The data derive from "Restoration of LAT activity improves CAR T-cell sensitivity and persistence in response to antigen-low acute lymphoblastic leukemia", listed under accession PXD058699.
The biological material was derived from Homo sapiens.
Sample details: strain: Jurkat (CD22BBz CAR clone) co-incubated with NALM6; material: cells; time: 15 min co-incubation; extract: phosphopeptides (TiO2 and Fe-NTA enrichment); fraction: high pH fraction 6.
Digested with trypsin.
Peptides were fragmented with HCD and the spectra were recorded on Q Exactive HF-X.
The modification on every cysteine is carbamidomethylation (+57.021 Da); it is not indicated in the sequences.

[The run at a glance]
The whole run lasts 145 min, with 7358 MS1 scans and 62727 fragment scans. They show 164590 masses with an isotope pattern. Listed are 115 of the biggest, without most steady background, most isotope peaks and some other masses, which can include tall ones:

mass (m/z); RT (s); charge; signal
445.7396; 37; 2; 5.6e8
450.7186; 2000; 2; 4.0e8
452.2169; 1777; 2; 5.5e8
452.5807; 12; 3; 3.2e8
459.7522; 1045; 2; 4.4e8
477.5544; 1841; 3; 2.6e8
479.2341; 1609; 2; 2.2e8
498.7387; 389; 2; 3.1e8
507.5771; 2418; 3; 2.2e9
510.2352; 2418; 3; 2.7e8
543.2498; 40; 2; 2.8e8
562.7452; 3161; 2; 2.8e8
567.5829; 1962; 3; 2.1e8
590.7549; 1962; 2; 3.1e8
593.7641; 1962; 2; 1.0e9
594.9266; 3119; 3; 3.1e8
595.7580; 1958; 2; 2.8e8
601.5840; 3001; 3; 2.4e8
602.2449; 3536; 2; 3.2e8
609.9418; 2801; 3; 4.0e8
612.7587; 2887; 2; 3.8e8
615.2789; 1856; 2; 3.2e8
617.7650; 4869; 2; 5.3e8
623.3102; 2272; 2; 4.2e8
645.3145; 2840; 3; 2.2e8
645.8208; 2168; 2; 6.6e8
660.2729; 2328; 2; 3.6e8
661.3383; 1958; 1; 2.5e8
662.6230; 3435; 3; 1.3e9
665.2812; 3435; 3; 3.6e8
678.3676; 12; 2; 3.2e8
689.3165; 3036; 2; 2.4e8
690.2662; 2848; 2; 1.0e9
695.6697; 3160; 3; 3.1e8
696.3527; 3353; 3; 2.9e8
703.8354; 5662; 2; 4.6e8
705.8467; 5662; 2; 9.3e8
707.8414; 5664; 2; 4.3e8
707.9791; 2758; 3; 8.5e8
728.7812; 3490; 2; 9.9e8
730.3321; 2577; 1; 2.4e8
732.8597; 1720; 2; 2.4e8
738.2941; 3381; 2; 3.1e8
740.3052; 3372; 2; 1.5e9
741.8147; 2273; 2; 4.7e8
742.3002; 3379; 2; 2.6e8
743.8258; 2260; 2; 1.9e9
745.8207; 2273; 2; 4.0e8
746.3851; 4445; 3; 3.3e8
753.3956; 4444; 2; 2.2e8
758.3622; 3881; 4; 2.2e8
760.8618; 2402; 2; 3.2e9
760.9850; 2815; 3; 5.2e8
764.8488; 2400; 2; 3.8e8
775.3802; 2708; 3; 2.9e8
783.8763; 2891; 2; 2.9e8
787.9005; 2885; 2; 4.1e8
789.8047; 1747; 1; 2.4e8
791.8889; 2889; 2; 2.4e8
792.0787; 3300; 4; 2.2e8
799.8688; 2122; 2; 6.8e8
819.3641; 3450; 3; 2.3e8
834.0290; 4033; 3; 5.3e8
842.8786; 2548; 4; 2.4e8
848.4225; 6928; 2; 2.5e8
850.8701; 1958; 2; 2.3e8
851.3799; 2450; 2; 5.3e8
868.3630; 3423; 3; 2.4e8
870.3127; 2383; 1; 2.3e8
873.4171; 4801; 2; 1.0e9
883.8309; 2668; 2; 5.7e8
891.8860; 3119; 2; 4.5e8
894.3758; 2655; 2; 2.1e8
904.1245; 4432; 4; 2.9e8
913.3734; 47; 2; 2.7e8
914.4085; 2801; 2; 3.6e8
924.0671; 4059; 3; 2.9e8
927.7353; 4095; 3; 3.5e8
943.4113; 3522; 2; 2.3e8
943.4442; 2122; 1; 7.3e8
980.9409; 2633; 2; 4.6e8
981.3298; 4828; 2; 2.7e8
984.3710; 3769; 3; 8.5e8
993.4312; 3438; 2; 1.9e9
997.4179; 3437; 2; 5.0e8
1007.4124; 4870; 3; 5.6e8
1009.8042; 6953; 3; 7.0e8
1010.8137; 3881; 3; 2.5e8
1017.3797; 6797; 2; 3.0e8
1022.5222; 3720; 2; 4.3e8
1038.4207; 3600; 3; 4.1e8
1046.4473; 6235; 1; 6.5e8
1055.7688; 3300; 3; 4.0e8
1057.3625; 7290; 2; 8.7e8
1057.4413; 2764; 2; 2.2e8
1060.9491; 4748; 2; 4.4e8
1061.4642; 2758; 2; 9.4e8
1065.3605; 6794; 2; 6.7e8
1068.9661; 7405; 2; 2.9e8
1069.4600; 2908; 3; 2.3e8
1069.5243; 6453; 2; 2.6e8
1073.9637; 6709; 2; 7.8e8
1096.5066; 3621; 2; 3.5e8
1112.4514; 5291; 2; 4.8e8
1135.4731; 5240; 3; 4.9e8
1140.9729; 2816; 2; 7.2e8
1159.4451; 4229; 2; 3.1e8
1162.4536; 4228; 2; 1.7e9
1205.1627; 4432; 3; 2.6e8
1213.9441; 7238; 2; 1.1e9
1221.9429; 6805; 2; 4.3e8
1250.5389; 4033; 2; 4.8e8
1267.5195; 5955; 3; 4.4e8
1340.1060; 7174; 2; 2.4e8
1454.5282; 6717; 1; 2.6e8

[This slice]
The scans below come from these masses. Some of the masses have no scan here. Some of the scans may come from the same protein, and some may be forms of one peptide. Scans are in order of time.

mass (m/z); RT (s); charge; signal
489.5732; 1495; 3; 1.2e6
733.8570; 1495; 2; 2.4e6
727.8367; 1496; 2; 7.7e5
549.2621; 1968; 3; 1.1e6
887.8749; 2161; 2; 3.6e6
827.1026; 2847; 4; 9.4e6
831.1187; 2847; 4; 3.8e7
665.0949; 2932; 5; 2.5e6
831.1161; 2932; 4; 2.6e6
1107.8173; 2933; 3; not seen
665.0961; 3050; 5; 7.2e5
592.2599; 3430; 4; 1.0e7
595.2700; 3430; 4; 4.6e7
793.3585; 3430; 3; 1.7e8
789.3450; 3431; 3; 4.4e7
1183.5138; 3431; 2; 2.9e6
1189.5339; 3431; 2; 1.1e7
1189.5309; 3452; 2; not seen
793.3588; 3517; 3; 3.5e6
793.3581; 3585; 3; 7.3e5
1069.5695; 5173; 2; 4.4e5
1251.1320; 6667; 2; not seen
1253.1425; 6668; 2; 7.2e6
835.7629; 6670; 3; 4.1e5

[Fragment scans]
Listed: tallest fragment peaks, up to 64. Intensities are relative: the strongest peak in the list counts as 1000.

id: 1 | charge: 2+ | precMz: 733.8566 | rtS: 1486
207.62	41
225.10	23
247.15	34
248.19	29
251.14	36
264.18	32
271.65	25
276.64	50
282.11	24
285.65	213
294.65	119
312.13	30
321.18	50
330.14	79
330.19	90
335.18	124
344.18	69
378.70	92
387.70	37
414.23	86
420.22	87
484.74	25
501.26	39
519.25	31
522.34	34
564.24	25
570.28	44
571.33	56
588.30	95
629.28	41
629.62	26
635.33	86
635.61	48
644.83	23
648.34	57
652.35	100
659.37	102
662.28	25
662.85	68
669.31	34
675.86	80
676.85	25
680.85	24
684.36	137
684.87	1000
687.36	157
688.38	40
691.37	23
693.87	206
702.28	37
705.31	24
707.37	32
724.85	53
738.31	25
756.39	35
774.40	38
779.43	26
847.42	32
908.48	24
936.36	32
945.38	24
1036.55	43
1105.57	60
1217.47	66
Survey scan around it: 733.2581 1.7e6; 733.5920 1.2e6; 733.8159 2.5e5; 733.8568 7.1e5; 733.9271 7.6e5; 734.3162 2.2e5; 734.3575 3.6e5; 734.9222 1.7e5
Fragment annotation: 522.34 y4, 779.43 y6 +QE, 908.48 y7 +E, 1036.55 y8 +Q, 264.18 b2 +TR(+6), 945.38 b7, 1105.57 y9-H3PO4, 247.15 b2-NH3, 684.87 p-H3PO4 2+, 724.85 p-H2O 2+
Peptide call: TR(+6)S(ph)QEQEVLER(+6)
Probability: 0.65
Alternatives: something else (prob. 0.35)
Source protein: Apoptotic chromatin condensation inducer in the nucleus (ACIN1, Q9UKV3), if the peptide is right

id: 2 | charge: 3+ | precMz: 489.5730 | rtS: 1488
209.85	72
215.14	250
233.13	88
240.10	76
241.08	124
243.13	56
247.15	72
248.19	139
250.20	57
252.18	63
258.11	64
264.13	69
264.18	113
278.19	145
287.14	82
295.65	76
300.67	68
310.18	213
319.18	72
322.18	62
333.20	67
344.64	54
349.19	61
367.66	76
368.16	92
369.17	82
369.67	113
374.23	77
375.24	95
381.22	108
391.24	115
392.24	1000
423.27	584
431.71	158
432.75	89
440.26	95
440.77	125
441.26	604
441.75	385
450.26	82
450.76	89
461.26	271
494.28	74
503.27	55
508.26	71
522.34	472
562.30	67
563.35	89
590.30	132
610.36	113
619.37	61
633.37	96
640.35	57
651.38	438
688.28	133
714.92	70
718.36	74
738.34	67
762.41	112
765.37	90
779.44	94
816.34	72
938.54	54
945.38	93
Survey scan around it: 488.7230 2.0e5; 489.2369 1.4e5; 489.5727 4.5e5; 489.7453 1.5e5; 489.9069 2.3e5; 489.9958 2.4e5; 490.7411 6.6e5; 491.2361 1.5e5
Fragment annotation: 310.18 y2 +ER(+6), 423.27 y3 +L, 522.34 y4 +V, 651.38 y5 +E, 779.44 y6 +Q, 264.18 b2 +TR(+6), 688.28 b5 +S(ph)QE, 344.64 b5 2+, 816.34 b6 +Q, 945.38 b7 +E, 633.37 y5-H2O, 762.41 y6-NH3, 381.22 y6-H2O 2+, 247.15 b2-NH3, 333.20 b3-H3PO4, 461.26 b4-H3PO4, 590.30 b5-H3PO4, 295.65 b5-H3PO4 2+, 718.36 b6-H3PO4
Peptide call: TR(+6)S(ph)QEQEVLER(+6)
Probability: 0.98
Source protein: Apoptotic chromatin condensation inducer in the nucleus (ACIN1, Q9UKV3)

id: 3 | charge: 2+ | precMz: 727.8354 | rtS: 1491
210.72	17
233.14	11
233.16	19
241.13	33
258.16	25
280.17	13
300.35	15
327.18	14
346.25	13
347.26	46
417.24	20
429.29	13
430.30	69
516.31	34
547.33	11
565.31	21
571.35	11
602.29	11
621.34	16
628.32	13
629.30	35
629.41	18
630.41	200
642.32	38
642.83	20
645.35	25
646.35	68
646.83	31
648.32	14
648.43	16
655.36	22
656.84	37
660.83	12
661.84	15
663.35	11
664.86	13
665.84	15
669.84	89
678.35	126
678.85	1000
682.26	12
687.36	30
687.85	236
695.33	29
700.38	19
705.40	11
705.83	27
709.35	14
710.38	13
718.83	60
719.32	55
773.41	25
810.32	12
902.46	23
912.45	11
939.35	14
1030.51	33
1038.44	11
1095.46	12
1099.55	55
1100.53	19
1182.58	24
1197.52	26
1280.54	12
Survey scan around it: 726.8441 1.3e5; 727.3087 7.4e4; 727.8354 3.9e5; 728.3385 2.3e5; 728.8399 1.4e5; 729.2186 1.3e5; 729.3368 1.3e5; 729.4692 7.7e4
Fragment annotation: 417.24 y3 +LER, 516.31 y4 +V, 645.35 y5 +E, 773.41 y6 +Q, 902.46 y7 +E, 1030.51 y8 +Q, 1197.52 y9 +S(ph), 258.16 b2 +TR, 682.26 b5 +S(ph)QE, 810.32 b6 +Q, 939.35 b7 +E, 1038.44 b8 +V, 1280.54 b10 +LE, 1099.55 y9-H3PO4, 628.32 y10-H3PO4 2+, 241.13 b2-NH3, 327.18 b3-H3PO4, 1182.58 b10-H3PO4, 678.85 p-H3PO4 2+, 718.83 p-H2O 2+, 719.32 p-NH3 2+
Peptide call: TRS(ph)QEQEVLER
Probability: 0.99
Source protein: Apoptotic chromatin condensation inducer in the nucleus (ACIN1, Q9UKV3)

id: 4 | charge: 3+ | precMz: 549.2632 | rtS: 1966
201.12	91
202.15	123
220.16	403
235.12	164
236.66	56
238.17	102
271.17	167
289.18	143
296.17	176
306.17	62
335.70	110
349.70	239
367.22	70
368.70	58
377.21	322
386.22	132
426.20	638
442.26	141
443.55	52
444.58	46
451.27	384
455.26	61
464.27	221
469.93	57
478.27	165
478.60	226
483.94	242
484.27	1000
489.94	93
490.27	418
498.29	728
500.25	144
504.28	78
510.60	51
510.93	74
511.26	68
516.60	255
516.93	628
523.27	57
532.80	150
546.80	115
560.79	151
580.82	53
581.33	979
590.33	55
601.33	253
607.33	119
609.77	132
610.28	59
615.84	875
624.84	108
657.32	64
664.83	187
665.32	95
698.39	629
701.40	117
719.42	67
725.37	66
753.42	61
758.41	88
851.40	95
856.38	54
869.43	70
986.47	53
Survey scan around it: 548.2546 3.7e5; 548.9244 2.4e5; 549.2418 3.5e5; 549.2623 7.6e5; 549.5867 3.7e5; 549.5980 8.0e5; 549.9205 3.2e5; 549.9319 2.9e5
Fragment annotation: 296.17 y2 +DR(+6), 498.29 y8 2+, 220.16 b2 +SK(+4), 532.80 y9-H3PO4 2+, 581.33 y10-H3PO4 2+, 664.83 y11-H3PO4 2+, 202.15 b2-H2O, 289.18 b3-H3PO4, 516.60 p-H3PO4 3+
Peptide call: SK(+4)S(ph)PS(ph)PPR(+6)LTEDR(+6)
Probability: 0.80
Alternatives: something else (prob. 0.20)
Source protein: Apoptotic chromatin condensation inducer in the nucleus (ACIN1, Q9UKV3), if the peptide is right

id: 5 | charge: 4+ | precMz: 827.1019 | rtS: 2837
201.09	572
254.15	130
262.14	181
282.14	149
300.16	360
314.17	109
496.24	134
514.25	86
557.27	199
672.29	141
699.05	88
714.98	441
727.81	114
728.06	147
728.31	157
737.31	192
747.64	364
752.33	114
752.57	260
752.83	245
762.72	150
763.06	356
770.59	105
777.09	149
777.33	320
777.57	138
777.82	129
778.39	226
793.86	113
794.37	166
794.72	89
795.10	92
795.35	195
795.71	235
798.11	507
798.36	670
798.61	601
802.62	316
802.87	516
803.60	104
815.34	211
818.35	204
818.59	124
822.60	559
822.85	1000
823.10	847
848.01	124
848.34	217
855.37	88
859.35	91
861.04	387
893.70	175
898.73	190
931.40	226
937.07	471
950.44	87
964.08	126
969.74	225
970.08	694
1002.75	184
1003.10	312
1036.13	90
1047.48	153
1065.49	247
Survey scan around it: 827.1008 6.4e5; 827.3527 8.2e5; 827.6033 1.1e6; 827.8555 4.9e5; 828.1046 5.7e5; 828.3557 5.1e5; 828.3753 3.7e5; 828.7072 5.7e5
Fragment annotation: 262.14 y2 +DK, 557.27 y5 +GTH, 672.29 y6 +D, 737.31 y13 2+, 859.35 y15 2+ +ED, 747.64 y19 3+, 848.01 y22 3+ +ADD, 893.70 y23 3+ +H, 931.40 y24 3+ +L, 1002.75 y26 3+ +VD, 777.09 y27 4+ +V, 201.09 b2 +EA, 300.16 b3 +V, 514.25 b5 +VD, 1065.49 b10, 969.74 b26 3+, 728.31 y13-H2O 2+, 282.14 b3-H2O, 496.24 b5-H2O, 1047.48 b10-H2O, 802.62 p-H3PO4 4+, 822.60 p-H2O 4+, 822.85 p-NH3 4+, 314.17 internal-VVD, 777.33 y27 4+ isotope, 802.87 p-H3PO4 4+ isotope, 823.10 p-NH3 4+ isotope, 848.34 y22 3+ isotope, 970.08 b26 3+ isotope
Peptide call: EAVVDLHADDSRIS(ph)EDETERNGDDGTHDK
Probability: 0.50
Alternatives: EAVVDLHADDS(ph)RISEDETERNGDDGTHDK (prob. 0.35); something else (prob. 0.15)
Source protein: Apoptotic chromatin condensation inducer in the nucleus (ACIN1, Q9UKV3)

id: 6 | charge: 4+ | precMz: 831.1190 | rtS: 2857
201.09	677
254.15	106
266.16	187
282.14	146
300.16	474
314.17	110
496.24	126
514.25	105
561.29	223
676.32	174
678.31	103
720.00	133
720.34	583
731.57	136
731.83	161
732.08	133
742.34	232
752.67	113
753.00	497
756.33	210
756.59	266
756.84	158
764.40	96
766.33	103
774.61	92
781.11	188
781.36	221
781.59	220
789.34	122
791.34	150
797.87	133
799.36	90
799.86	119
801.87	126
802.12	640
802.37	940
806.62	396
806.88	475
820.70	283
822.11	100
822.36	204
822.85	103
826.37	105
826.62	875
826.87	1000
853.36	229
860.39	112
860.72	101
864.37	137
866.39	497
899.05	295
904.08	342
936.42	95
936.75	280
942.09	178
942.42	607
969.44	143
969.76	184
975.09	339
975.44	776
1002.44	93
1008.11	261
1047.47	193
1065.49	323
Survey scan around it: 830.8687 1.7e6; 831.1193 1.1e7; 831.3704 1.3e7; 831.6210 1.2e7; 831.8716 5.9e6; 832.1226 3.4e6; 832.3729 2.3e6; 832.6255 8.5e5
Fragment annotation: 266.16 y2 +DK(+4), 561.29 y5 +GTH, 676.32 y6 +D, 791.34 y7 +D, 742.34 y13 2+, 799.86 y14 2+ +D, 864.37 y15 2+ +E, 753.00 y19 3+, 853.36 y22 3+ +ADD, 899.05 y23 3+ +H, 936.75 y24 3+ +L, 975.09 y25 3+ +D, 1008.11 y26 3+ +V, 756.33 y26 4+, 201.09 b2 +EA, 300.16 b3 +V, 514.25 b5 +VD, 764.40 b7 +LH, 1065.49 b10 +ADD, 797.87 b14 2+, 282.14 b3-H2O, 496.24 b5-H2O, 1047.47 b10-H2O, 789.34 b14-NH3 2+, 806.62 p-H3PO4 4+, 826.62 p-H2O 4+, 826.87 p-NH3 4+, 314.17 internal-VVD, 806.88 p-H3PO4 4+ isotope
Peptide call: EAVVDLHADDSR(+6)IS(ph)EDETER(+6)NGDDGTHDK(+4)
Probability: 0.50
Alternatives: EAVVDLHADDS(ph)R(+6)ISEDETER(+6)NGDDGTHDK(+4) (prob. 0.45)
Source protein: Apoptotic chromatin condensation inducer in the nucleus (ACIN1, Q9UKV3)

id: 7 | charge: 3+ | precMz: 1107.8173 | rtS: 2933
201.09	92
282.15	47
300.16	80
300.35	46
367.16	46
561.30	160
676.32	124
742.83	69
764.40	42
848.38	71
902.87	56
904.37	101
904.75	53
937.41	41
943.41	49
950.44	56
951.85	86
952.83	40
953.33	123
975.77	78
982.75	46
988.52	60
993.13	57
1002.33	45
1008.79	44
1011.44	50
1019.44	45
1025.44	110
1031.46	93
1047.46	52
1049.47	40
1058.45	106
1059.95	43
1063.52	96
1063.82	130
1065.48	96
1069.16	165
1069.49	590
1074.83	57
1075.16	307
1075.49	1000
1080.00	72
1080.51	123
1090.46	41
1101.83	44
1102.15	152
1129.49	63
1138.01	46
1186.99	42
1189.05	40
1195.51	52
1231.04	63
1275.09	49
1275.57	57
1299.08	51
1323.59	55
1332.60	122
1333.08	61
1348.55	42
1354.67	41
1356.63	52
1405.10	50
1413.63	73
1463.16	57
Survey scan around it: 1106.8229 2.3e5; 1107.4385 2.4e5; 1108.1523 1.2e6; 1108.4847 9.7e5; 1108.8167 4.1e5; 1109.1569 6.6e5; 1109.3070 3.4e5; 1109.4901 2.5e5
Fragment annotation: 561.30 y5, 676.32 y6 +D, 848.38 y8 +GD, 201.09 b2 +EA, 300.16 b3 +V, 764.40 b7, 1065.48 b10 +ADD, 1323.59 b23 2+, 1080.00 y19-H3PO4 2+, 1299.08 y23-H3PO4 2+, 282.15 b3-H2O, 1047.46 b10-H2O, 1090.46 b19-H2O 2+, 1075.16 p-H3PO4 3+, 1101.83 p-H2O 3+, 1102.15 p-NH3 3+, 1075.49 p-H3PO4 3+ isotope, 1080.51 y19-H3PO4 2+ isotope
Peptide call: EAVVDLHADDS(ph)R(+6)ISEDETER(+6)NGDDGTHDK(+4)
Probability: 0.50
Alternatives: EAVVDLHADDSR(+6)IS(ph)EDETER(+6)NGDDGTHDK(+4) (prob. 0.25); EAVVDLHADDSR(+6)ISEDET(ph)ER(+6)NGDDGTHDK(+4) (prob. 0.15)
Source protein: Apoptotic chromatin condensation inducer in the nucleus (ACIN1, Q9UKV3)

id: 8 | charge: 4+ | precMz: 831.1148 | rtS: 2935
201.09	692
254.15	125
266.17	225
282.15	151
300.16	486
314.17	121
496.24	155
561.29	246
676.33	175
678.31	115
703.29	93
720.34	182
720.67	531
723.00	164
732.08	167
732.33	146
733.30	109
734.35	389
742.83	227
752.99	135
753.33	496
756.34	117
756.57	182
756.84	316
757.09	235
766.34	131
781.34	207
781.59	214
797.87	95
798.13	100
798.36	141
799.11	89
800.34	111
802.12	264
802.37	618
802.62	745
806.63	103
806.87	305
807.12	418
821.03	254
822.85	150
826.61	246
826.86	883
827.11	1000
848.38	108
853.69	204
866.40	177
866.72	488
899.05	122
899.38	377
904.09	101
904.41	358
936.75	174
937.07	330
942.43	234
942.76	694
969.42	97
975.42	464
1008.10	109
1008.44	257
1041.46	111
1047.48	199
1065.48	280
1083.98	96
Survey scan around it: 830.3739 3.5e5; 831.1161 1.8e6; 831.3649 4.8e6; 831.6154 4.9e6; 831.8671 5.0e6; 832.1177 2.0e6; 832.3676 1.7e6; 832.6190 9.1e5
Fragment annotation: 266.17 y2 +DK(+4), 561.29 y5 +GTH, 676.33 y6 +D, 848.38 y8 +GD, 752.99 y19 3+, 899.05 y23 3+, 936.75 y24 3+ +L, 1008.10 y26 3+ +VD, 201.09 b2 +EA, 300.16 b3 +V, 1065.48 b10, 797.87 b14 2+, 733.30 b19 3+, 282.15 b3-H2O, 496.24 b5-H2O, 1047.48 b10-H2O, 975.42 b17-H2O 2+, 806.63 p-H3PO4 4+, 826.61 p-H2O 4+, 826.86 p-NH3 4+, 314.17 internal-VVD, 798.36 b14 2+ isotope, 806.87 p-H3PO4 4+ isotope, 807.12 p-H3PO4 4+ 2nd isotope, 827.11 p-NH3 4+ isotope, 937.07 y24 3+ isotope, 1008.44 y26 3+ isotope
Peptide call: EAVVDLHADDSR(+6)IS(ph)EDETER(+6)NGDDGTHDK(+4)
Probability: 0.40
Alternatives: EAVVDLHADDS(ph)R(+6)ISEDETER(+6)NGDDGTHDK(+4) (prob. 0.35); EAVVDLHADDSR(+6)ISEDET(ph)ER(+6)NGDDGTHDK(+4) (prob. 0.10); something else (prob. 0.15)
Source protein: Apoptotic chromatin condensation inducer in the nucleus (ACIN1, Q9UKV3)

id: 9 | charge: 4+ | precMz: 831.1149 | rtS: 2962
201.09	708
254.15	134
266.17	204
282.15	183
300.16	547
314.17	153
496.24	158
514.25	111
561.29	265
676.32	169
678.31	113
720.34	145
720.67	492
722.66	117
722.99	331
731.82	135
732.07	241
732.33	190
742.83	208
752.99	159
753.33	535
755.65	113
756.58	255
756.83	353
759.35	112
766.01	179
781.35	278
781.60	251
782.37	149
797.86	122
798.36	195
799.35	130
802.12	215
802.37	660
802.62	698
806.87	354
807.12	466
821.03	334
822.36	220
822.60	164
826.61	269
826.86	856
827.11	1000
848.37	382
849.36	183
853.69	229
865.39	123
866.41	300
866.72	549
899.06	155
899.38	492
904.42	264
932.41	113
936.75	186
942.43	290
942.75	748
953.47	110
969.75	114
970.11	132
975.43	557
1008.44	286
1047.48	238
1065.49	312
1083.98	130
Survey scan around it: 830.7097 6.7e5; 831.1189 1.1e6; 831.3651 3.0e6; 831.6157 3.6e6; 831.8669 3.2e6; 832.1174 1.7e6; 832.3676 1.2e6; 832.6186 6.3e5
Fragment annotation: 266.17 y2 +DK(+4), 561.29 y5 +GTH, 676.32 y6 +D, 848.37 y8 +GD, 936.75 y24 3+, 201.09 b2 +EA, 300.16 b3 +V, 514.25 b5 +VD, 1065.49 b10, 282.15 b3-H2O, 496.24 b5-H2O, 1047.48 b10-H2O, 826.61 p-H2O 4+, 826.86 p-NH3 4+, 314.17 internal-VVD, 827.11 p-NH3 4+ isotope
Peptide call: EAVVDLHADDSR(+6)IS(ph)EDETER(+6)NGDDGTHDK(+4)
Probability: 0.45
Alternatives: EAVVDLHADDS(ph)R(+6)ISEDETER(+6)NGDDGTHDK(+4) (prob. 0.30); EAVVDLHADDSR(+6)ISEDET(ph)ER(+6)NGDDGTHDK(+4) (prob. 0.15)
Source protein: Apoptotic chromatin condensation inducer in the nucleus (ACIN1, Q9UKV3)

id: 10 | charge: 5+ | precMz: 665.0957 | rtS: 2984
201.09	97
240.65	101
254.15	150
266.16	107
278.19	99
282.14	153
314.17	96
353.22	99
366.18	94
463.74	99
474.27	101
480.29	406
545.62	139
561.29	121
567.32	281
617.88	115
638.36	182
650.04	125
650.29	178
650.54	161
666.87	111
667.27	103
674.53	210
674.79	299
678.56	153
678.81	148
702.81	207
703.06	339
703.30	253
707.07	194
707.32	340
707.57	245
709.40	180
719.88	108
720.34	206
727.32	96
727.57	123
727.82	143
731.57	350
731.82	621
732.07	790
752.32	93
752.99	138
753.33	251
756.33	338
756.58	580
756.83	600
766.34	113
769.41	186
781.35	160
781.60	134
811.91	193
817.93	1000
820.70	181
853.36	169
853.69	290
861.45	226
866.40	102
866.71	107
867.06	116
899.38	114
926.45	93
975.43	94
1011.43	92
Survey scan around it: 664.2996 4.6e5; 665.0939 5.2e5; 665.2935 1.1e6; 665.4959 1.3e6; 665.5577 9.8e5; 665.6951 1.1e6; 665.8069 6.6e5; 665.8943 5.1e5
Fragment annotation: -
Peptide call: not identified

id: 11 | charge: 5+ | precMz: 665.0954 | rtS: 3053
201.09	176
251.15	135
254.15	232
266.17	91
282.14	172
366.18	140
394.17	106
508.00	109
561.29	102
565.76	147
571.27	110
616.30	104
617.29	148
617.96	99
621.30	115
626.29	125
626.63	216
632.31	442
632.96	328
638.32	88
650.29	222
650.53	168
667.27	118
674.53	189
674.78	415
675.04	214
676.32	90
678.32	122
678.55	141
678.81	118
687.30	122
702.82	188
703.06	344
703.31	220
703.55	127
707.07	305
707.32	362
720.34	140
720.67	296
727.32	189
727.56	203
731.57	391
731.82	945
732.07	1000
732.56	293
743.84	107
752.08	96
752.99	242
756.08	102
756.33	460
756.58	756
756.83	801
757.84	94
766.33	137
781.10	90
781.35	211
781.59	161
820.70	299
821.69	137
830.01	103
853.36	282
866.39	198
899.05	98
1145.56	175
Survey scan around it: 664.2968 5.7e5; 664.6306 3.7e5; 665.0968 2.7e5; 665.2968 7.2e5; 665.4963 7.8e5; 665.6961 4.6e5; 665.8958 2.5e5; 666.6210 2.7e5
Fragment annotation: 266.17 y2 +DK(+4), 561.29 y5 +GTH, 676.32 y6 +D, 752.99 y19 3+, 853.36 y22 3+ +ADD, 899.05 y23 3+ +H, 201.09 b2 +EA, 282.14 b3-H2O
Peptide call: EAVVDLHADDS(ph)R(+6)ISEDETER(+6)NGDDGTHDK(+4)
Probability: 0.25
Alternatives: EAVVDLHADDSR(+6)IS(ph)EDETER(+6)NGDDGTHDK(+4) (prob. 0.15); EAVVDLHADDSR(+6)ISEDET(ph)ER(+6)NGDDGTHDK(+4) (prob. 0.10); something else (prob. 0.50)
Source protein: Apoptotic chromatin condensation inducer in the nucleus (ACIN1, Q9UKV3), if the peptide is right

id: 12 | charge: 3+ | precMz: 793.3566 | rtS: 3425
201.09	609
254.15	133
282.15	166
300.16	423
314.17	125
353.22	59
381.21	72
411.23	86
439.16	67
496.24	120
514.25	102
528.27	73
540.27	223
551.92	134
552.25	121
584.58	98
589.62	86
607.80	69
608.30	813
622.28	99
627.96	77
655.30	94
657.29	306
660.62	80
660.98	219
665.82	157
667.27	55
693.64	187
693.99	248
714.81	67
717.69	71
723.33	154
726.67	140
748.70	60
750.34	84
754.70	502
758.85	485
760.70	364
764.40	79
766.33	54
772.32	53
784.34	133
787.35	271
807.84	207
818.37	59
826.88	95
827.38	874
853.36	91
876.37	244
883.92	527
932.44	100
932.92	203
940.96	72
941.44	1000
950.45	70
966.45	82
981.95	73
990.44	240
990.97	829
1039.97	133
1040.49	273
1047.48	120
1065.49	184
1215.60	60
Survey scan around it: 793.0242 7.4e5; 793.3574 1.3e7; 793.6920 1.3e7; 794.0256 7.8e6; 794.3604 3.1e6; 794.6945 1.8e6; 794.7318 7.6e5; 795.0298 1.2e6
Fragment annotation: 411.23 y3 +TER(+6), 540.27 y4 +E, 655.30 y5 +D, 784.34 y6 +E, 657.29 y10 2+, 714.81 y11 2+ +D, 772.32 y12 2+ +D, 807.84 y13 2+ +A, 876.37 y14 2+ +H, 1039.97 y17 2+ +VDL, 693.64 y17 3+, 726.67 y18 3+ +V, 750.34 y19 3+ +A, 201.09 b2 +EA, 300.16 b3 +V, 514.25 b5 +VD, 764.40 b7 +LH, 1065.49 b10 +ADD, 766.33 y6-H2O, 853.36 y7-H3PO4, 966.45 y8-H3PO4, 1215.60 y10-H3PO4, 608.30 y10-H3PO4 2+, 665.82 y11-H3PO4 2+, 723.33 y12-H3PO4 2+, 758.85 y13-H3PO4 2+, 827.38 y14-H3PO4 2+, 883.92 y15-H3PO4 2+, 941.44 y16-H3PO4 2+, 990.97 y17-H3PO4 2+, 282.15 b3-H2O, 381.21 b4-H2O, 496.24 b5-H2O, 1047.48 b10-H2O, 760.70 p-H3PO4 3+, 787.35 p-H2O 3+, 314.17 internal-VVD, 439.16 internal-HADD
Peptide call: EAVVDLHADDSR(+6)IS(ph)EDETER(+6)
Probability: 0.90
Alternatives: EAVVDLHADDS(ph)R(+6)ISEDETER(+6) (prob. 0.10)
Source protein: Apoptotic chromatin condensation inducer in the nucleus (ACIN1, Q9UKV3)

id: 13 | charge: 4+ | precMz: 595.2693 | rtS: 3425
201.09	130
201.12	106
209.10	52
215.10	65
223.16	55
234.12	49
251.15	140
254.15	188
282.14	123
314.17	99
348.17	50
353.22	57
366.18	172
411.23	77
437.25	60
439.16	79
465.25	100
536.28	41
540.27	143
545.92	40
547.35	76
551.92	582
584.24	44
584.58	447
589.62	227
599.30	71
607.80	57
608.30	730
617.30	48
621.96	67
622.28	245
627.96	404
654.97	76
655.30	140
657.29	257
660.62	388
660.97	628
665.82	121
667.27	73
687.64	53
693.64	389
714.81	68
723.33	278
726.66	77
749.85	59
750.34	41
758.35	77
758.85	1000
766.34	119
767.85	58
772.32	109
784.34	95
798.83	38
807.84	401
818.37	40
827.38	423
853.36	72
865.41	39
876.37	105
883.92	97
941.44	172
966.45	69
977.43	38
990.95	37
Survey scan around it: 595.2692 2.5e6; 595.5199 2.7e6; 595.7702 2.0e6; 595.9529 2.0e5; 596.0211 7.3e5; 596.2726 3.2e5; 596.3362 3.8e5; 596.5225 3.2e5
Same neutral mass as scan 12, in a different charge state and at about the same time. Shared peaks include that scan's y10 2+, y11 2+, y12 2+, y13 2+, y14 2+, y17 3+, y18 3+ and y19 3+.
Fragment annotation: 411.23 y3 +TER(+6), 540.27 y4 +E, 655.30 y5 +D, 784.34 y6 +E, 657.29 y10 2+, 714.81 y11 2+ +D, 772.32 y12 2+ +D, 807.84 y13 2+ +A, 876.37 y14 2+ +H, 584.58 y14 3+, 622.28 y15 3+ +L, 660.62 y16 3+ +D, 693.64 y17 3+ +V, 726.66 y18 3+ +V, 750.34 y19 3+ +A, 201.09 b2 +EA, 766.34 y6-H2O, 853.36 y7-H3PO4, 966.45 y8-H3PO4, 608.30 y10-H3PO4 2+, 665.82 y11-H3PO4 2+, 723.33 y12-H3PO4 2+, 758.85 y13-H3PO4 2+, 798.83 y13-H2O 2+, 827.38 y14-H3PO4 2+, 883.92 y15-H3PO4 2+, 941.44 y16-H3PO4 2+, 282.14 b3-H2O, 209.10 internal-HA, 215.10 internal-VD, 223.16 internal-LH-CO, 251.15 internal-LH, 314.17 internal-VVD, 366.18 internal-DLH, 439.16 internal-HADD, 465.25 internal-VDLH
Peptide call: EAVVDLHADDSR(+6)IS(ph)EDETER(+6)
Probability: 0.85
Alternatives: EAVVDLHADDS(ph)R(+6)ISEDETER(+6) (prob. 0.10)
Source protein: Apoptotic chromatin condensation inducer in the nucleus (ACIN1, Q9UKV3)

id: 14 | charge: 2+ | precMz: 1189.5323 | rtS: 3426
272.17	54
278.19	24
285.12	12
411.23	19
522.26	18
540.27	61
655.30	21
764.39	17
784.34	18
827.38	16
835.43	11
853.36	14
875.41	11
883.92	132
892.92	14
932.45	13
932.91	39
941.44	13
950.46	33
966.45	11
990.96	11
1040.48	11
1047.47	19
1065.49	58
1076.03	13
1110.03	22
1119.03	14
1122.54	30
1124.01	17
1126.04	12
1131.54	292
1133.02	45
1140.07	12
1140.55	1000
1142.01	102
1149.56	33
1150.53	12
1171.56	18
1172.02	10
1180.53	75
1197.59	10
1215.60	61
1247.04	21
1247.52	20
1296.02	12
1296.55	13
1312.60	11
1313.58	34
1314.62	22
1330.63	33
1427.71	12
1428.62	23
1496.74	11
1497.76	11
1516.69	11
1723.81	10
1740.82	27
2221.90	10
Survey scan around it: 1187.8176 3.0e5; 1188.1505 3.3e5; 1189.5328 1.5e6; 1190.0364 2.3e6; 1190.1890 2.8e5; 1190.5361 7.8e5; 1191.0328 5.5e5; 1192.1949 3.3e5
The same neutral mass as scan 13, in a different charge state and at about the same time. The peaks in common include that scan's y3, y4, y5 and y6.
Fragment annotation: 411.23 y3 +TER(+6), 540.27 y4 +E, 655.30 y5 +D, 784.34 y6 +E, 1313.58 y10, 1428.62 y11 +D, 932.91 y15 2+, 764.39 b7, 835.43 b8 +A, 950.46 b9 +D, 1065.49 b10 +D, 1314.62 b12 +SR(+6), 1427.71 b13 +I, 522.26 y4-H2O, 853.36 y7-H3PO4, 966.45 y8-H3PO4, 1215.60 y10-H3PO4, 1296.55 y10-NH3, 1330.63 y11-H3PO4, 1516.69 y13-H3PO4, 827.38 y14-H3PO4 2+, 883.92 y15-H3PO4 2+, 941.44 y16-H3PO4 2+, 990.96 y17-H3PO4 2+, 1076.03 y19-H3PO4 2+, 932.45 b9-H2O, 1047.47 b10-H2O, 1496.74 b14-H3PO4, 1740.82 b16-H3PO4, 1140.55 p-H3PO4 2+, 1180.53 p-H2O 2+
Peptide call: EAVVDLHADDSR(+6)IS(ph)EDETER(+6)
Probability: 0.98
Source protein: Apoptotic chromatin condensation inducer in the nucleus (ACIN1, Q9UKV3)

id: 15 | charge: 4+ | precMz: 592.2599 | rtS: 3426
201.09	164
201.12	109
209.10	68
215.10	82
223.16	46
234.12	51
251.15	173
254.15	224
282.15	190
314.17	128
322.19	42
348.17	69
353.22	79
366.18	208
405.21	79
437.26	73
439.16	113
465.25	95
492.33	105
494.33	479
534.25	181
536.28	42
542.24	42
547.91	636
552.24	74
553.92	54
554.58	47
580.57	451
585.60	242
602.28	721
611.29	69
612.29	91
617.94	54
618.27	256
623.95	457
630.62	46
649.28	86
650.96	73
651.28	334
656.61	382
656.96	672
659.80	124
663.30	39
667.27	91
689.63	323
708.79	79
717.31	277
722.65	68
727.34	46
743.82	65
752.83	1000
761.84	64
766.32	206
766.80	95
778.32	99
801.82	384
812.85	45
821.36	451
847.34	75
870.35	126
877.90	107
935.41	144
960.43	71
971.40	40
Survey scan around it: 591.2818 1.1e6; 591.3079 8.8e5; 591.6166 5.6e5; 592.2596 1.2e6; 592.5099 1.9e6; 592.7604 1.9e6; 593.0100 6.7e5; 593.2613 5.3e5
Relative to scan 12, this peptide measures about 12.04 Da lighter. Shared peaks include scan 12's b2. Shifted by that mass, divided by the ion's charge: that scan's y10 2+ to 651.28, y11 2+ to 708.79, y13 2+ to 801.82, y14 2+ to 870.35, y17 3+ to 689.63.
Fragment annotation: 405.21 y3 +TER, 534.25 y4 +E, 649.28 y5 +D, 778.32 y6 +E, 651.28 y10 2+, 708.79 y11 2+ +D, 801.82 y13 2+ +AD, 870.35 y14 2+ +H, 580.57 y14 3+, 618.27 y15 3+ +L, 656.61 y16 3+ +D, 689.63 y17 3+ +V, 722.65 y18 3+ +V, 542.24 y18 4+, 201.09 b2 +EA, 847.34 y7-H3PO4, 960.43 y8-H3PO4, 602.28 y10-H3PO4 2+, 659.80 y11-H3PO4 2+, 717.31 y12-H3PO4 2+, 752.83 y13-H3PO4 2+, 821.36 y14-H3PO4 2+, 877.90 y15-H3PO4 2+, 935.41 y16-H3PO4 2+, 282.15 b3-H2O, 209.10 internal-HA, 215.10 internal-VD, 223.16 internal-LH-CO, 251.15 internal-LH, 314.17 internal-VVD, 322.19 internal-LHA, 366.18 internal-DLH, 439.16 internal-HADD, 465.25 internal-VDLH
Peptide call: EAVVDLHADDSRIS(ph)EDETER
Probability: 0.80
Alternatives: EAVVDLHADDS(ph)RISEDETER (prob. 0.20)
Source protein: Apoptotic chromatin condensation inducer in the nucleus (ACIN1, Q9UKV3)

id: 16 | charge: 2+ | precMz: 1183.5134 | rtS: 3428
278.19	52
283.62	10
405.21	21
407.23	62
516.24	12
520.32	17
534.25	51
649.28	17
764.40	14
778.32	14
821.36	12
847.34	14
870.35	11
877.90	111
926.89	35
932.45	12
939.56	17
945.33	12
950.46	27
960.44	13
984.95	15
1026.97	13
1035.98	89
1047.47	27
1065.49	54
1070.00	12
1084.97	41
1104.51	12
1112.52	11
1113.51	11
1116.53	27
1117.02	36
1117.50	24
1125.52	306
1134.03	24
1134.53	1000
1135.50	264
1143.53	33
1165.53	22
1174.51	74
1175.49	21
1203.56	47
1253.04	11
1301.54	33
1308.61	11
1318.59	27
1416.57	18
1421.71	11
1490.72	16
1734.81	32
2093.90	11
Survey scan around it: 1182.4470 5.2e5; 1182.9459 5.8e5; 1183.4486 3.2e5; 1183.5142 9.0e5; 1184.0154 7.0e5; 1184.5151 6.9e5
Compared with scan 12, the neutral mass is about 12.04 Da lighter. Shared peaks include that scan's b7 and b10. Shifted by that mass, divided by the ion's charge: scan 12's y14 2+ to 870.35.
Fragment annotation: 405.21 y3 +TER, 534.25 y4 +E, 649.28 y5 +D, 778.32 y6 +E, 945.33 y7 +S(ph), 1301.54 y10 +SRI, 1416.57 y11 +D, 870.35 y14 2+ +HAD, 926.89 y15 2+ +L, 764.40 b7, 950.46 b9 +AD, 1065.49 b10 +D, 1308.61 b12 +SR, 1421.71 b13 +I, 516.24 y4-H2O, 847.34 y7-H3PO4, 960.44 y8-H3PO4, 1116.53 y9-H3PO4, 1203.56 y10-H3PO4, 1318.59 y11-H3PO4, 821.36 y14-H3PO4 2+, 877.90 y15-H3PO4 2+, 984.95 y17-H3PO4 2+, 1070.00 y19-H3PO4 2+, 932.45 b9-H2O, 1047.47 b10-H2O, 1490.72 b14-H3PO4, 1734.81 b16-H3PO4, 1134.53 p-H3PO4 2+, 1174.51 p-H2O 2+
Peptide call: EAVVDLHADDSRIS(ph)EDETER
Probability: 0.99
Source protein: Apoptotic chromatin condensation inducer in the nucleus (ACIN1, Q9UKV3)

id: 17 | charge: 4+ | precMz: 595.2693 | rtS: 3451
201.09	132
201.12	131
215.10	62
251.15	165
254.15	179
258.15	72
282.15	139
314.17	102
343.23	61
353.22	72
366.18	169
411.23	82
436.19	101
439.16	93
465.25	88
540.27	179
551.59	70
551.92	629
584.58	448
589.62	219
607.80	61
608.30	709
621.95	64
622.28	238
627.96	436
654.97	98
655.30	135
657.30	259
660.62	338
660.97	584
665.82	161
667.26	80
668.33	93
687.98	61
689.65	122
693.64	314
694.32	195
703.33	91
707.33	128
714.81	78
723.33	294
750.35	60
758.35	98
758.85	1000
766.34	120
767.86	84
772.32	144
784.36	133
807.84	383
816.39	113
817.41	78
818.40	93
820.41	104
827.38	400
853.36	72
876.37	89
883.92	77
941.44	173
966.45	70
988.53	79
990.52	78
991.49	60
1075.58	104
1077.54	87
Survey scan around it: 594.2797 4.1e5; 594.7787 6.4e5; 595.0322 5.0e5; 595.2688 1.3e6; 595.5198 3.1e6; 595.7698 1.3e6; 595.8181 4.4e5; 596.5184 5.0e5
The same precursor as scan 13 and at about the same time. Shared peaks include scan 13's y12 2+, y13 2+, y14 2+, y14 3+, y15 3+, y16 3+, y17 3+ and y19 3+.
Fragment annotation: 411.23 y3 +TER(+6), 540.27 y4 +E, 655.30 y5 +D, 657.30 y10 2+, 714.81 y11 2+ +D, 772.32 y12 2+ +D, 807.84 y13 2+ +A, 876.37 y14 2+ +H, 584.58 y14 3+, 622.28 y15 3+ +L, 660.62 y16 3+ +D, 693.64 y17 3+ +V, 750.35 y19 3+ +AV, 201.09 b2 +EA, 766.34 y6-H2O, 853.36 y7-H3PO4, 966.45 y8-H3PO4, 608.30 y10-H3PO4 2+, 665.82 y11-H3PO4 2+, 723.33 y12-H3PO4 2+, 758.85 y13-H3PO4 2+, 827.38 y14-H3PO4 2+, 883.92 y15-H3PO4 2+, 941.44 y16-H3PO4 2+, 282.15 b3-H2O, 817.41 b8-H2O, 215.10 internal-VD, 251.15 internal-LH, 314.17 internal-VVD, 366.18 internal-DLH, 439.16 internal-HADD, 465.25 internal-VDLH
Peptide call: EAVVDLHADDSR(+6)IS(ph)EDETER(+6)
Probability: 0.75
Alternatives: EAVVDLHADDS(ph)R(+6)ISEDETER(+6) (prob. 0.25)
Source protein: Apoptotic chromatin condensation inducer in the nucleus (ACIN1, Q9UKV3)

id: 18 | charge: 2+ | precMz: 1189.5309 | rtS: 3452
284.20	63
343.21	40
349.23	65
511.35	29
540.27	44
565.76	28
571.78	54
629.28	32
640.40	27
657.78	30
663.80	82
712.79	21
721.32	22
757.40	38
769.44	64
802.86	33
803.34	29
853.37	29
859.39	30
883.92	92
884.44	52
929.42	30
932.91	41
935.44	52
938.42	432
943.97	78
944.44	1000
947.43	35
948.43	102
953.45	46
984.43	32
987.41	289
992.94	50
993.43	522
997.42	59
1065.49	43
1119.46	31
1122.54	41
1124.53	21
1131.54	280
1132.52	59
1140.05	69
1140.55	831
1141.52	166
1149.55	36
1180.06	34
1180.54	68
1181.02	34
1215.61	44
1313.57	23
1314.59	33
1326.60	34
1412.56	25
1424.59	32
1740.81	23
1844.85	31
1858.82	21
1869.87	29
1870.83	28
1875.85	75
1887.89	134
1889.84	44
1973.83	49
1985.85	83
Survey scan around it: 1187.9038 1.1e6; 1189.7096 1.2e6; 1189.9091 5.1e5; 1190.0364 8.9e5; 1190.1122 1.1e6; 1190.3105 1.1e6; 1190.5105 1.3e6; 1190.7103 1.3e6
The same precursor as scan 14 and at about the same time. The peaks in common include that scan's b10, y4, y10 and y15 2+.
Fragment annotation: 540.27 y4, 1313.57 y10, 932.91 y15 2+, 1065.49 b10, 984.43 b17 2+, 853.37 y7-H3PO4, 1215.61 y10-H3PO4, 883.92 y15-H3PO4 2+, 1740.81 b16-H3PO4, 1869.87 b17-H3PO4, 935.44 b17-H3PO4 2+, 1140.55 p-H3PO4 2+, 1180.54 p-H2O 2+, 1181.02 p-NH3 2+
Peptide call: EAVVDLHADDSR(+6)IS(ph)EDETER(+6)
Probability: 0.70
Alternatives: EAVVDLHADDS(ph)R(+6)ISEDETER(+6) (prob. 0.05); something else (prob. 0.25)
Source protein: Apoptotic chromatin condensation inducer in the nucleus (ACIN1, Q9UKV3), if the peptide is right

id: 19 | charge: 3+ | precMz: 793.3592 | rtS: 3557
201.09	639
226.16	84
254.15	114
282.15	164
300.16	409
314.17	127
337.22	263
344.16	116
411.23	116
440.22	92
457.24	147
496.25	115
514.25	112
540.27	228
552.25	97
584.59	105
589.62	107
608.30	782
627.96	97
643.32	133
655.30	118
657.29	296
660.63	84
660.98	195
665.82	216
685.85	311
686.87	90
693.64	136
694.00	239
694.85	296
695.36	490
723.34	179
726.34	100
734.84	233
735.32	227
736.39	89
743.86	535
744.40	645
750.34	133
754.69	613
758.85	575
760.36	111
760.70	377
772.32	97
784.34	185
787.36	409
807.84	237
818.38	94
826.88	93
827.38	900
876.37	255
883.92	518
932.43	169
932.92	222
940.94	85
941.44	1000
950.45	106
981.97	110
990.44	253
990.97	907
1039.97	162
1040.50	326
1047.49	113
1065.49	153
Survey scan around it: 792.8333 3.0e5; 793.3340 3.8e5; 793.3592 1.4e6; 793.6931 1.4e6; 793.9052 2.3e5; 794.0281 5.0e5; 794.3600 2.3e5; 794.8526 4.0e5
The same neutral mass as scan 14, at another charge, but 2 min later. The peaks in common include that scan's b9, b10, y3, y4, y5, y6 and y15 2+.
Fragment annotation: 411.23 y3 +TER(+6), 540.27 y4 +E, 655.30 y5 +D, 784.34 y6 +E, 657.29 y10 2+, 772.32 y12 2+ +DD, 807.84 y13 2+ +A, 876.37 y14 2+ +H, 932.92 y15 2+ +L, 990.44 y16 2+ +D, 1039.97 y17 2+ +V, 693.64 y17 3+, 750.34 y19 3+ +AV, 201.09 b2 +EA, 300.16 b3 +V, 514.25 b5 +VD, 950.45 b9, 1065.49 b10 +D, 608.30 y10-H3PO4 2+, 665.82 y11-H3PO4 2+, 723.34 y12-H3PO4 2+, 758.85 y13-H3PO4 2+, 827.38 y14-H3PO4 2+, 883.92 y15-H3PO4 2+, 941.44 y16-H3PO4 2+, 990.97 y17-H3PO4 2+, 1040.50 y18-H3PO4 2+, 282.15 b3-H2O, 496.25 b5-H2O, 932.43 b9-H2O, 1047.49 b10-H2O, 760.70 p-H3PO4 3+, 787.36 p-H2O 3+, 314.17 internal-VVD
Peptide call: EAVVDLHADDSR(+6)IS(ph)EDETER(+6)
Probability: 0.60
Alternatives: EAVVDLHADDS(ph)R(+6)ISEDETER(+6) (prob. 0.40)
Source protein: Apoptotic chromatin condensation inducer in the nucleus (ACIN1, Q9UKV3)

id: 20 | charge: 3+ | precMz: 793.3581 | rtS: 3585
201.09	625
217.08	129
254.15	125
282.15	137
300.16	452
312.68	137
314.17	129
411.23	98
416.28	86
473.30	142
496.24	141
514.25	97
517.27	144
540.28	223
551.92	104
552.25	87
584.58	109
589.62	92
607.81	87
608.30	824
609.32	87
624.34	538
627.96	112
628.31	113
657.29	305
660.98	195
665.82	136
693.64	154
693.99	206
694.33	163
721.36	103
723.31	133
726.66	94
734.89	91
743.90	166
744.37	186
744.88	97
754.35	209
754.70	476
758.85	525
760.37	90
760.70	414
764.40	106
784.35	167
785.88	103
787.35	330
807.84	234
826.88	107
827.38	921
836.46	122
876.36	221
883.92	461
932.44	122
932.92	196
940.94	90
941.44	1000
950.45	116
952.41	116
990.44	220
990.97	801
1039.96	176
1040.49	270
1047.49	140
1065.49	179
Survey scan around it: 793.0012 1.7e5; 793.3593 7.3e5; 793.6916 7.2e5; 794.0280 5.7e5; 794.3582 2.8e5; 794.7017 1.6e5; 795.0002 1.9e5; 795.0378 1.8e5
Same neutral mass as scan 14, at another charge, but 3 min later. A modification may sit on another residue here, which would move the fragments between the two sites. The peaks in common include that scan's b7, b9, b10, y3, y4, y6 and y15 2+.
Fragment annotation: 411.23 y3 +TER(+6), 540.28 y4 +E, 784.35 y6 +ED, 657.29 y10 2+, 807.84 y13 2+ +ADD, 876.36 y14 2+ +H, 932.92 y15 2+ +L, 990.44 y16 2+ +D, 1039.96 y17 2+ +V, 693.64 y17 3+, 726.66 y18 3+ +V, 201.09 b2 +EA, 300.16 b3 +V, 514.25 b5 +VD, 764.40 b7 +LH, 950.45 b9 +AD, 1065.49 b10 +D, 754.35 b13 2+ +S(ph)R(+6)I, 608.30 y10-H3PO4 2+, 665.82 y11-H3PO4 2+, 758.85 y13-H3PO4 2+, 827.38 y14-H3PO4 2+, 883.92 y15-H3PO4 2+, 941.44 y16-H3PO4 2+, 990.97 y17-H3PO4 2+, 1040.49 y18-H3PO4 2+, 282.15 b3-H2O, 496.24 b5-H2O, 609.32 b6-H2O, 932.44 b9-H2O, 1047.49 b10-H2O, 760.70 p-H3PO4 3+, 787.35 p-H2O 3+, 217.08 internal-SE, 314.17 internal-VVD
Peptide call: EAVVDLHADDS(ph)R(+6)ISEDETER(+6)
Probability: 0.60
Alternatives: EAVVDLHADDSR(+6)IS(ph)EDETER(+6) (prob. 0.40)
Source protein: Apoptotic chromatin condensation inducer in the nucleus (ACIN1, Q9UKV3)

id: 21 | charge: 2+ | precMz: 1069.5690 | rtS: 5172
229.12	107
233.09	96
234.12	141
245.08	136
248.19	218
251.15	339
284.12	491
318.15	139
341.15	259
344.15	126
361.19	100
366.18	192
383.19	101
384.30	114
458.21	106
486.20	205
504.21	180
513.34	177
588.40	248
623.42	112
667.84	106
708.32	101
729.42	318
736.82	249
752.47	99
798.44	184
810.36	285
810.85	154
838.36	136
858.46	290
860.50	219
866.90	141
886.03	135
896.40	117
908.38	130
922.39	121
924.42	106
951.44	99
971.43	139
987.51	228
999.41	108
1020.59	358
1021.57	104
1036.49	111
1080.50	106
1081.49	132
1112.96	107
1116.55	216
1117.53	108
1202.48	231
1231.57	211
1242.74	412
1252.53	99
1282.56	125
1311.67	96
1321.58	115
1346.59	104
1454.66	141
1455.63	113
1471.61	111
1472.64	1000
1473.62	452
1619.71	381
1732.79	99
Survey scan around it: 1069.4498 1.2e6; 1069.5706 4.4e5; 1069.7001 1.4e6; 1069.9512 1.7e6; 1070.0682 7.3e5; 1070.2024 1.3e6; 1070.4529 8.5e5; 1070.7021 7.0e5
Fragment annotation: -
Peptide call: none found

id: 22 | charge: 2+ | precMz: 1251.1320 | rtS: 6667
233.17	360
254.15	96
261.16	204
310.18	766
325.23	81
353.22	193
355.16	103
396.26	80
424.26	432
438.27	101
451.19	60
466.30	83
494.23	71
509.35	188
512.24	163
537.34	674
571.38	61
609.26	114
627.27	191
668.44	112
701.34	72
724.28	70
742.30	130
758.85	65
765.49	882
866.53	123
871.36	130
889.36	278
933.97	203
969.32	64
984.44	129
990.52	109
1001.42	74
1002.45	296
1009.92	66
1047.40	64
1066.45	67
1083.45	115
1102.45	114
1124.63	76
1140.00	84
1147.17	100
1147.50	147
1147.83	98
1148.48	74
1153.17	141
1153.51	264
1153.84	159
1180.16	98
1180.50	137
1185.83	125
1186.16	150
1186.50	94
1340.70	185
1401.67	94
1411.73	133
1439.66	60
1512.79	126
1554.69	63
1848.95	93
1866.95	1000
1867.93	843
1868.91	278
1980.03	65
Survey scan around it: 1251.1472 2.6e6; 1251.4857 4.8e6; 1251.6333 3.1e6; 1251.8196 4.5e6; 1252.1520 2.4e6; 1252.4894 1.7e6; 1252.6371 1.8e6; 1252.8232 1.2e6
Fragment annotation: 571.38 y5, 668.44 y6 +P, 765.49 y7 +P, 866.53 y8 +T, 1124.63 y10 +EE, 1340.70 y12 +SE, 1411.73 y13 +A, 1512.79 y14 +T, 1866.95 y17 +PEQ, 933.97 y17 2+, 1980.03 y18 +L, 990.52 y18 2+, 451.19 b4, 1848.95 y17-H2O, 254.15 b3-H3PO4, 353.22 b4-H3PO4, 424.26 b5-H3PO4, 537.34 b6-H3PO4, 355.16 internal-PEQ
Peptide call: AS(ph)LVALPEQTASEEETPPPLLTK
Probability: 0.99
Source protein: Apoptotic chromatin condensation inducer in the nucleus (ACIN1, Q9UKV3)

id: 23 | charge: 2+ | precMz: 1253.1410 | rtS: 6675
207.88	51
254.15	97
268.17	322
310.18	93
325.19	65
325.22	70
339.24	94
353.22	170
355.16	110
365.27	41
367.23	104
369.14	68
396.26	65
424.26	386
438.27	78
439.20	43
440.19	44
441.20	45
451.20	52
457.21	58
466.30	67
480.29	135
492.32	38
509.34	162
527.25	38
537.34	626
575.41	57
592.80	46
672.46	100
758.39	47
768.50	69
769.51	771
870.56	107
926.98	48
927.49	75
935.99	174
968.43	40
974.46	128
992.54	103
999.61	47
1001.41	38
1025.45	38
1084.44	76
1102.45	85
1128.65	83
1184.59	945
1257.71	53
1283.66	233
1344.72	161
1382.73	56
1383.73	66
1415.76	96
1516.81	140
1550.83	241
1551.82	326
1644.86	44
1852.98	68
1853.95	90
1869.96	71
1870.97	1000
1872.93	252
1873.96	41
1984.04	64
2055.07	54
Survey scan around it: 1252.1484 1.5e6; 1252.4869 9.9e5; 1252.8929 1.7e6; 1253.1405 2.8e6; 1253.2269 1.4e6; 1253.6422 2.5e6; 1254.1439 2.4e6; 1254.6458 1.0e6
Relative to scan 22, the neutral mass is about 4.02 Da heavier. Shared peaks include that scan's b4. Moved by the same mass: scan 22's y5 to 575.41, y6 to 672.46, y7 to 769.51, y8 to 870.56, y10 to 1128.65.
Fragment annotation: 365.27 y3 +LTK(+4), 575.41 y5 +PL, 672.46 y6 +P, 769.51 y7 +P, 870.56 y8 +T, 999.61 y9 +E, 1128.65 y10 +E, 1257.71 y11 +E, 1344.72 y12 +S, 1415.76 y13 +A, 1516.81 y14 +T, 1644.86 y15 +Q, 1870.97 y17 +PE, 935.99 y17 2+, 1984.04 y18 +L, 992.54 y18 2+, 2055.07 y19 +A, 451.20 b4, 1852.98 y17-H2O, 1853.95 y17-NH3, 926.98 y17-H2O 2+, 927.49 y17-NH3 2+, 254.15 b3-H3PO4, 353.22 b4-H3PO4, 424.26 b5-H3PO4, 537.34 b6-H3PO4, 355.16 internal-PEQ, 527.25 internal-PEQTA
Peptide call: AS(ph)LVALPEQTASEEETPPPLLTK(+4)
Probability: 0.99
Source protein: Apoptotic chromatin condensation inducer in the nucleus (ACIN1, Q9UKV3)

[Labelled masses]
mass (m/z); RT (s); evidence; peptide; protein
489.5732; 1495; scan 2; TR(+6)S(ph)QEQEVLER(+6); ACIN1
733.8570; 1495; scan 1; TR(+6)S(ph)QEQEVLER(+6) (uncertain); ACIN1, if the peptide is right
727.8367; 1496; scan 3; TRS(ph)QEQEVLER; ACIN1
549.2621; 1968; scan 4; SK(+4)S(ph)PS(ph)PPR(+6)LTEDR(+6) (uncertain); ACIN1, if the peptide is right
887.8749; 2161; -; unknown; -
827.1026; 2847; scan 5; EAVVDLHADDSRIS(ph)EDETERNGDDGTHDK (site uncertain); ACIN1
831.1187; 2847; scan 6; EAVVDLHADDSR(+6)IS(ph)EDETER(+6)NGDDGTHDK(+4) (site uncertain); ACIN1
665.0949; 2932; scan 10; unknown; -
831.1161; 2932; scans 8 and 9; EAVVDLHADDSR(+6)IS(ph)EDETER(+6)NGDDGTHDK(+4) (site uncertain); ACIN1
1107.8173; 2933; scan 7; EAVVDLHADDS(ph)R(+6)ISEDETER(+6)NGDDGTHDK(+4) (site uncertain); ACIN1
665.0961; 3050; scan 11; EAVVDLHADDS(ph)R(+6)ISEDETER(+6)NGDDGTHDK(+4) (only a guess); ACIN1, if the peptide is right
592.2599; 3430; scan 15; EAVVDLHADDSRIS(ph)EDETER (site uncertain); ACIN1
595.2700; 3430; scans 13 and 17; EAVVDLHADDSR(+6)IS(ph)EDETER(+6) (site uncertain); ACIN1
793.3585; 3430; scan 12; EAVVDLHADDSR(+6)IS(ph)EDETER(+6) (site uncertain); ACIN1
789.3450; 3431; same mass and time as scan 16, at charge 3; EAVVDLHADDSRIS(ph)EDETER; ACIN1
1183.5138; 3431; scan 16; EAVVDLHADDSRIS(ph)EDETER; ACIN1
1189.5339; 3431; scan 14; EAVVDLHADDSR(+6)IS(ph)EDETER(+6); ACIN1
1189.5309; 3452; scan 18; EAVVDLHADDSR(+6)IS(ph)EDETER(+6) (uncertain); ACIN1, if the peptide is right
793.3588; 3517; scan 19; EAVVDLHADDSR(+6)IS(ph)EDETER(+6) (site uncertain); ACIN1
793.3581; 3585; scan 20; EAVVDLHADDS(ph)R(+6)ISEDETER(+6) (site uncertain); ACIN1
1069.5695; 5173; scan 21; unknown; -
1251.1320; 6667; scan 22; AS(ph)LVALPEQTASEEETPPPLLTK; ACIN1
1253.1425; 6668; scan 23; AS(ph)LVALPEQTASEEETPPPLLTK(+4); ACIN1
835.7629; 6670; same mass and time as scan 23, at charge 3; AS(ph)LVALPEQTASEEETPPPLLTK(+4); ACIN1

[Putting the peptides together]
- Scans 2, 3, 5, 6, 7, 8, 9, 12, 13, 14, 15, 16, 17, 19, 20, 22 and 23: 4 peptides of Apoptotic chromatin condensation inducer in the nucleus (ACIN1, Q9UKV3). These scans cover residues 326-336, 399-421 and 885-913 of its 1341 residues. Scans 1, 4, 11 and 18 may belong here too.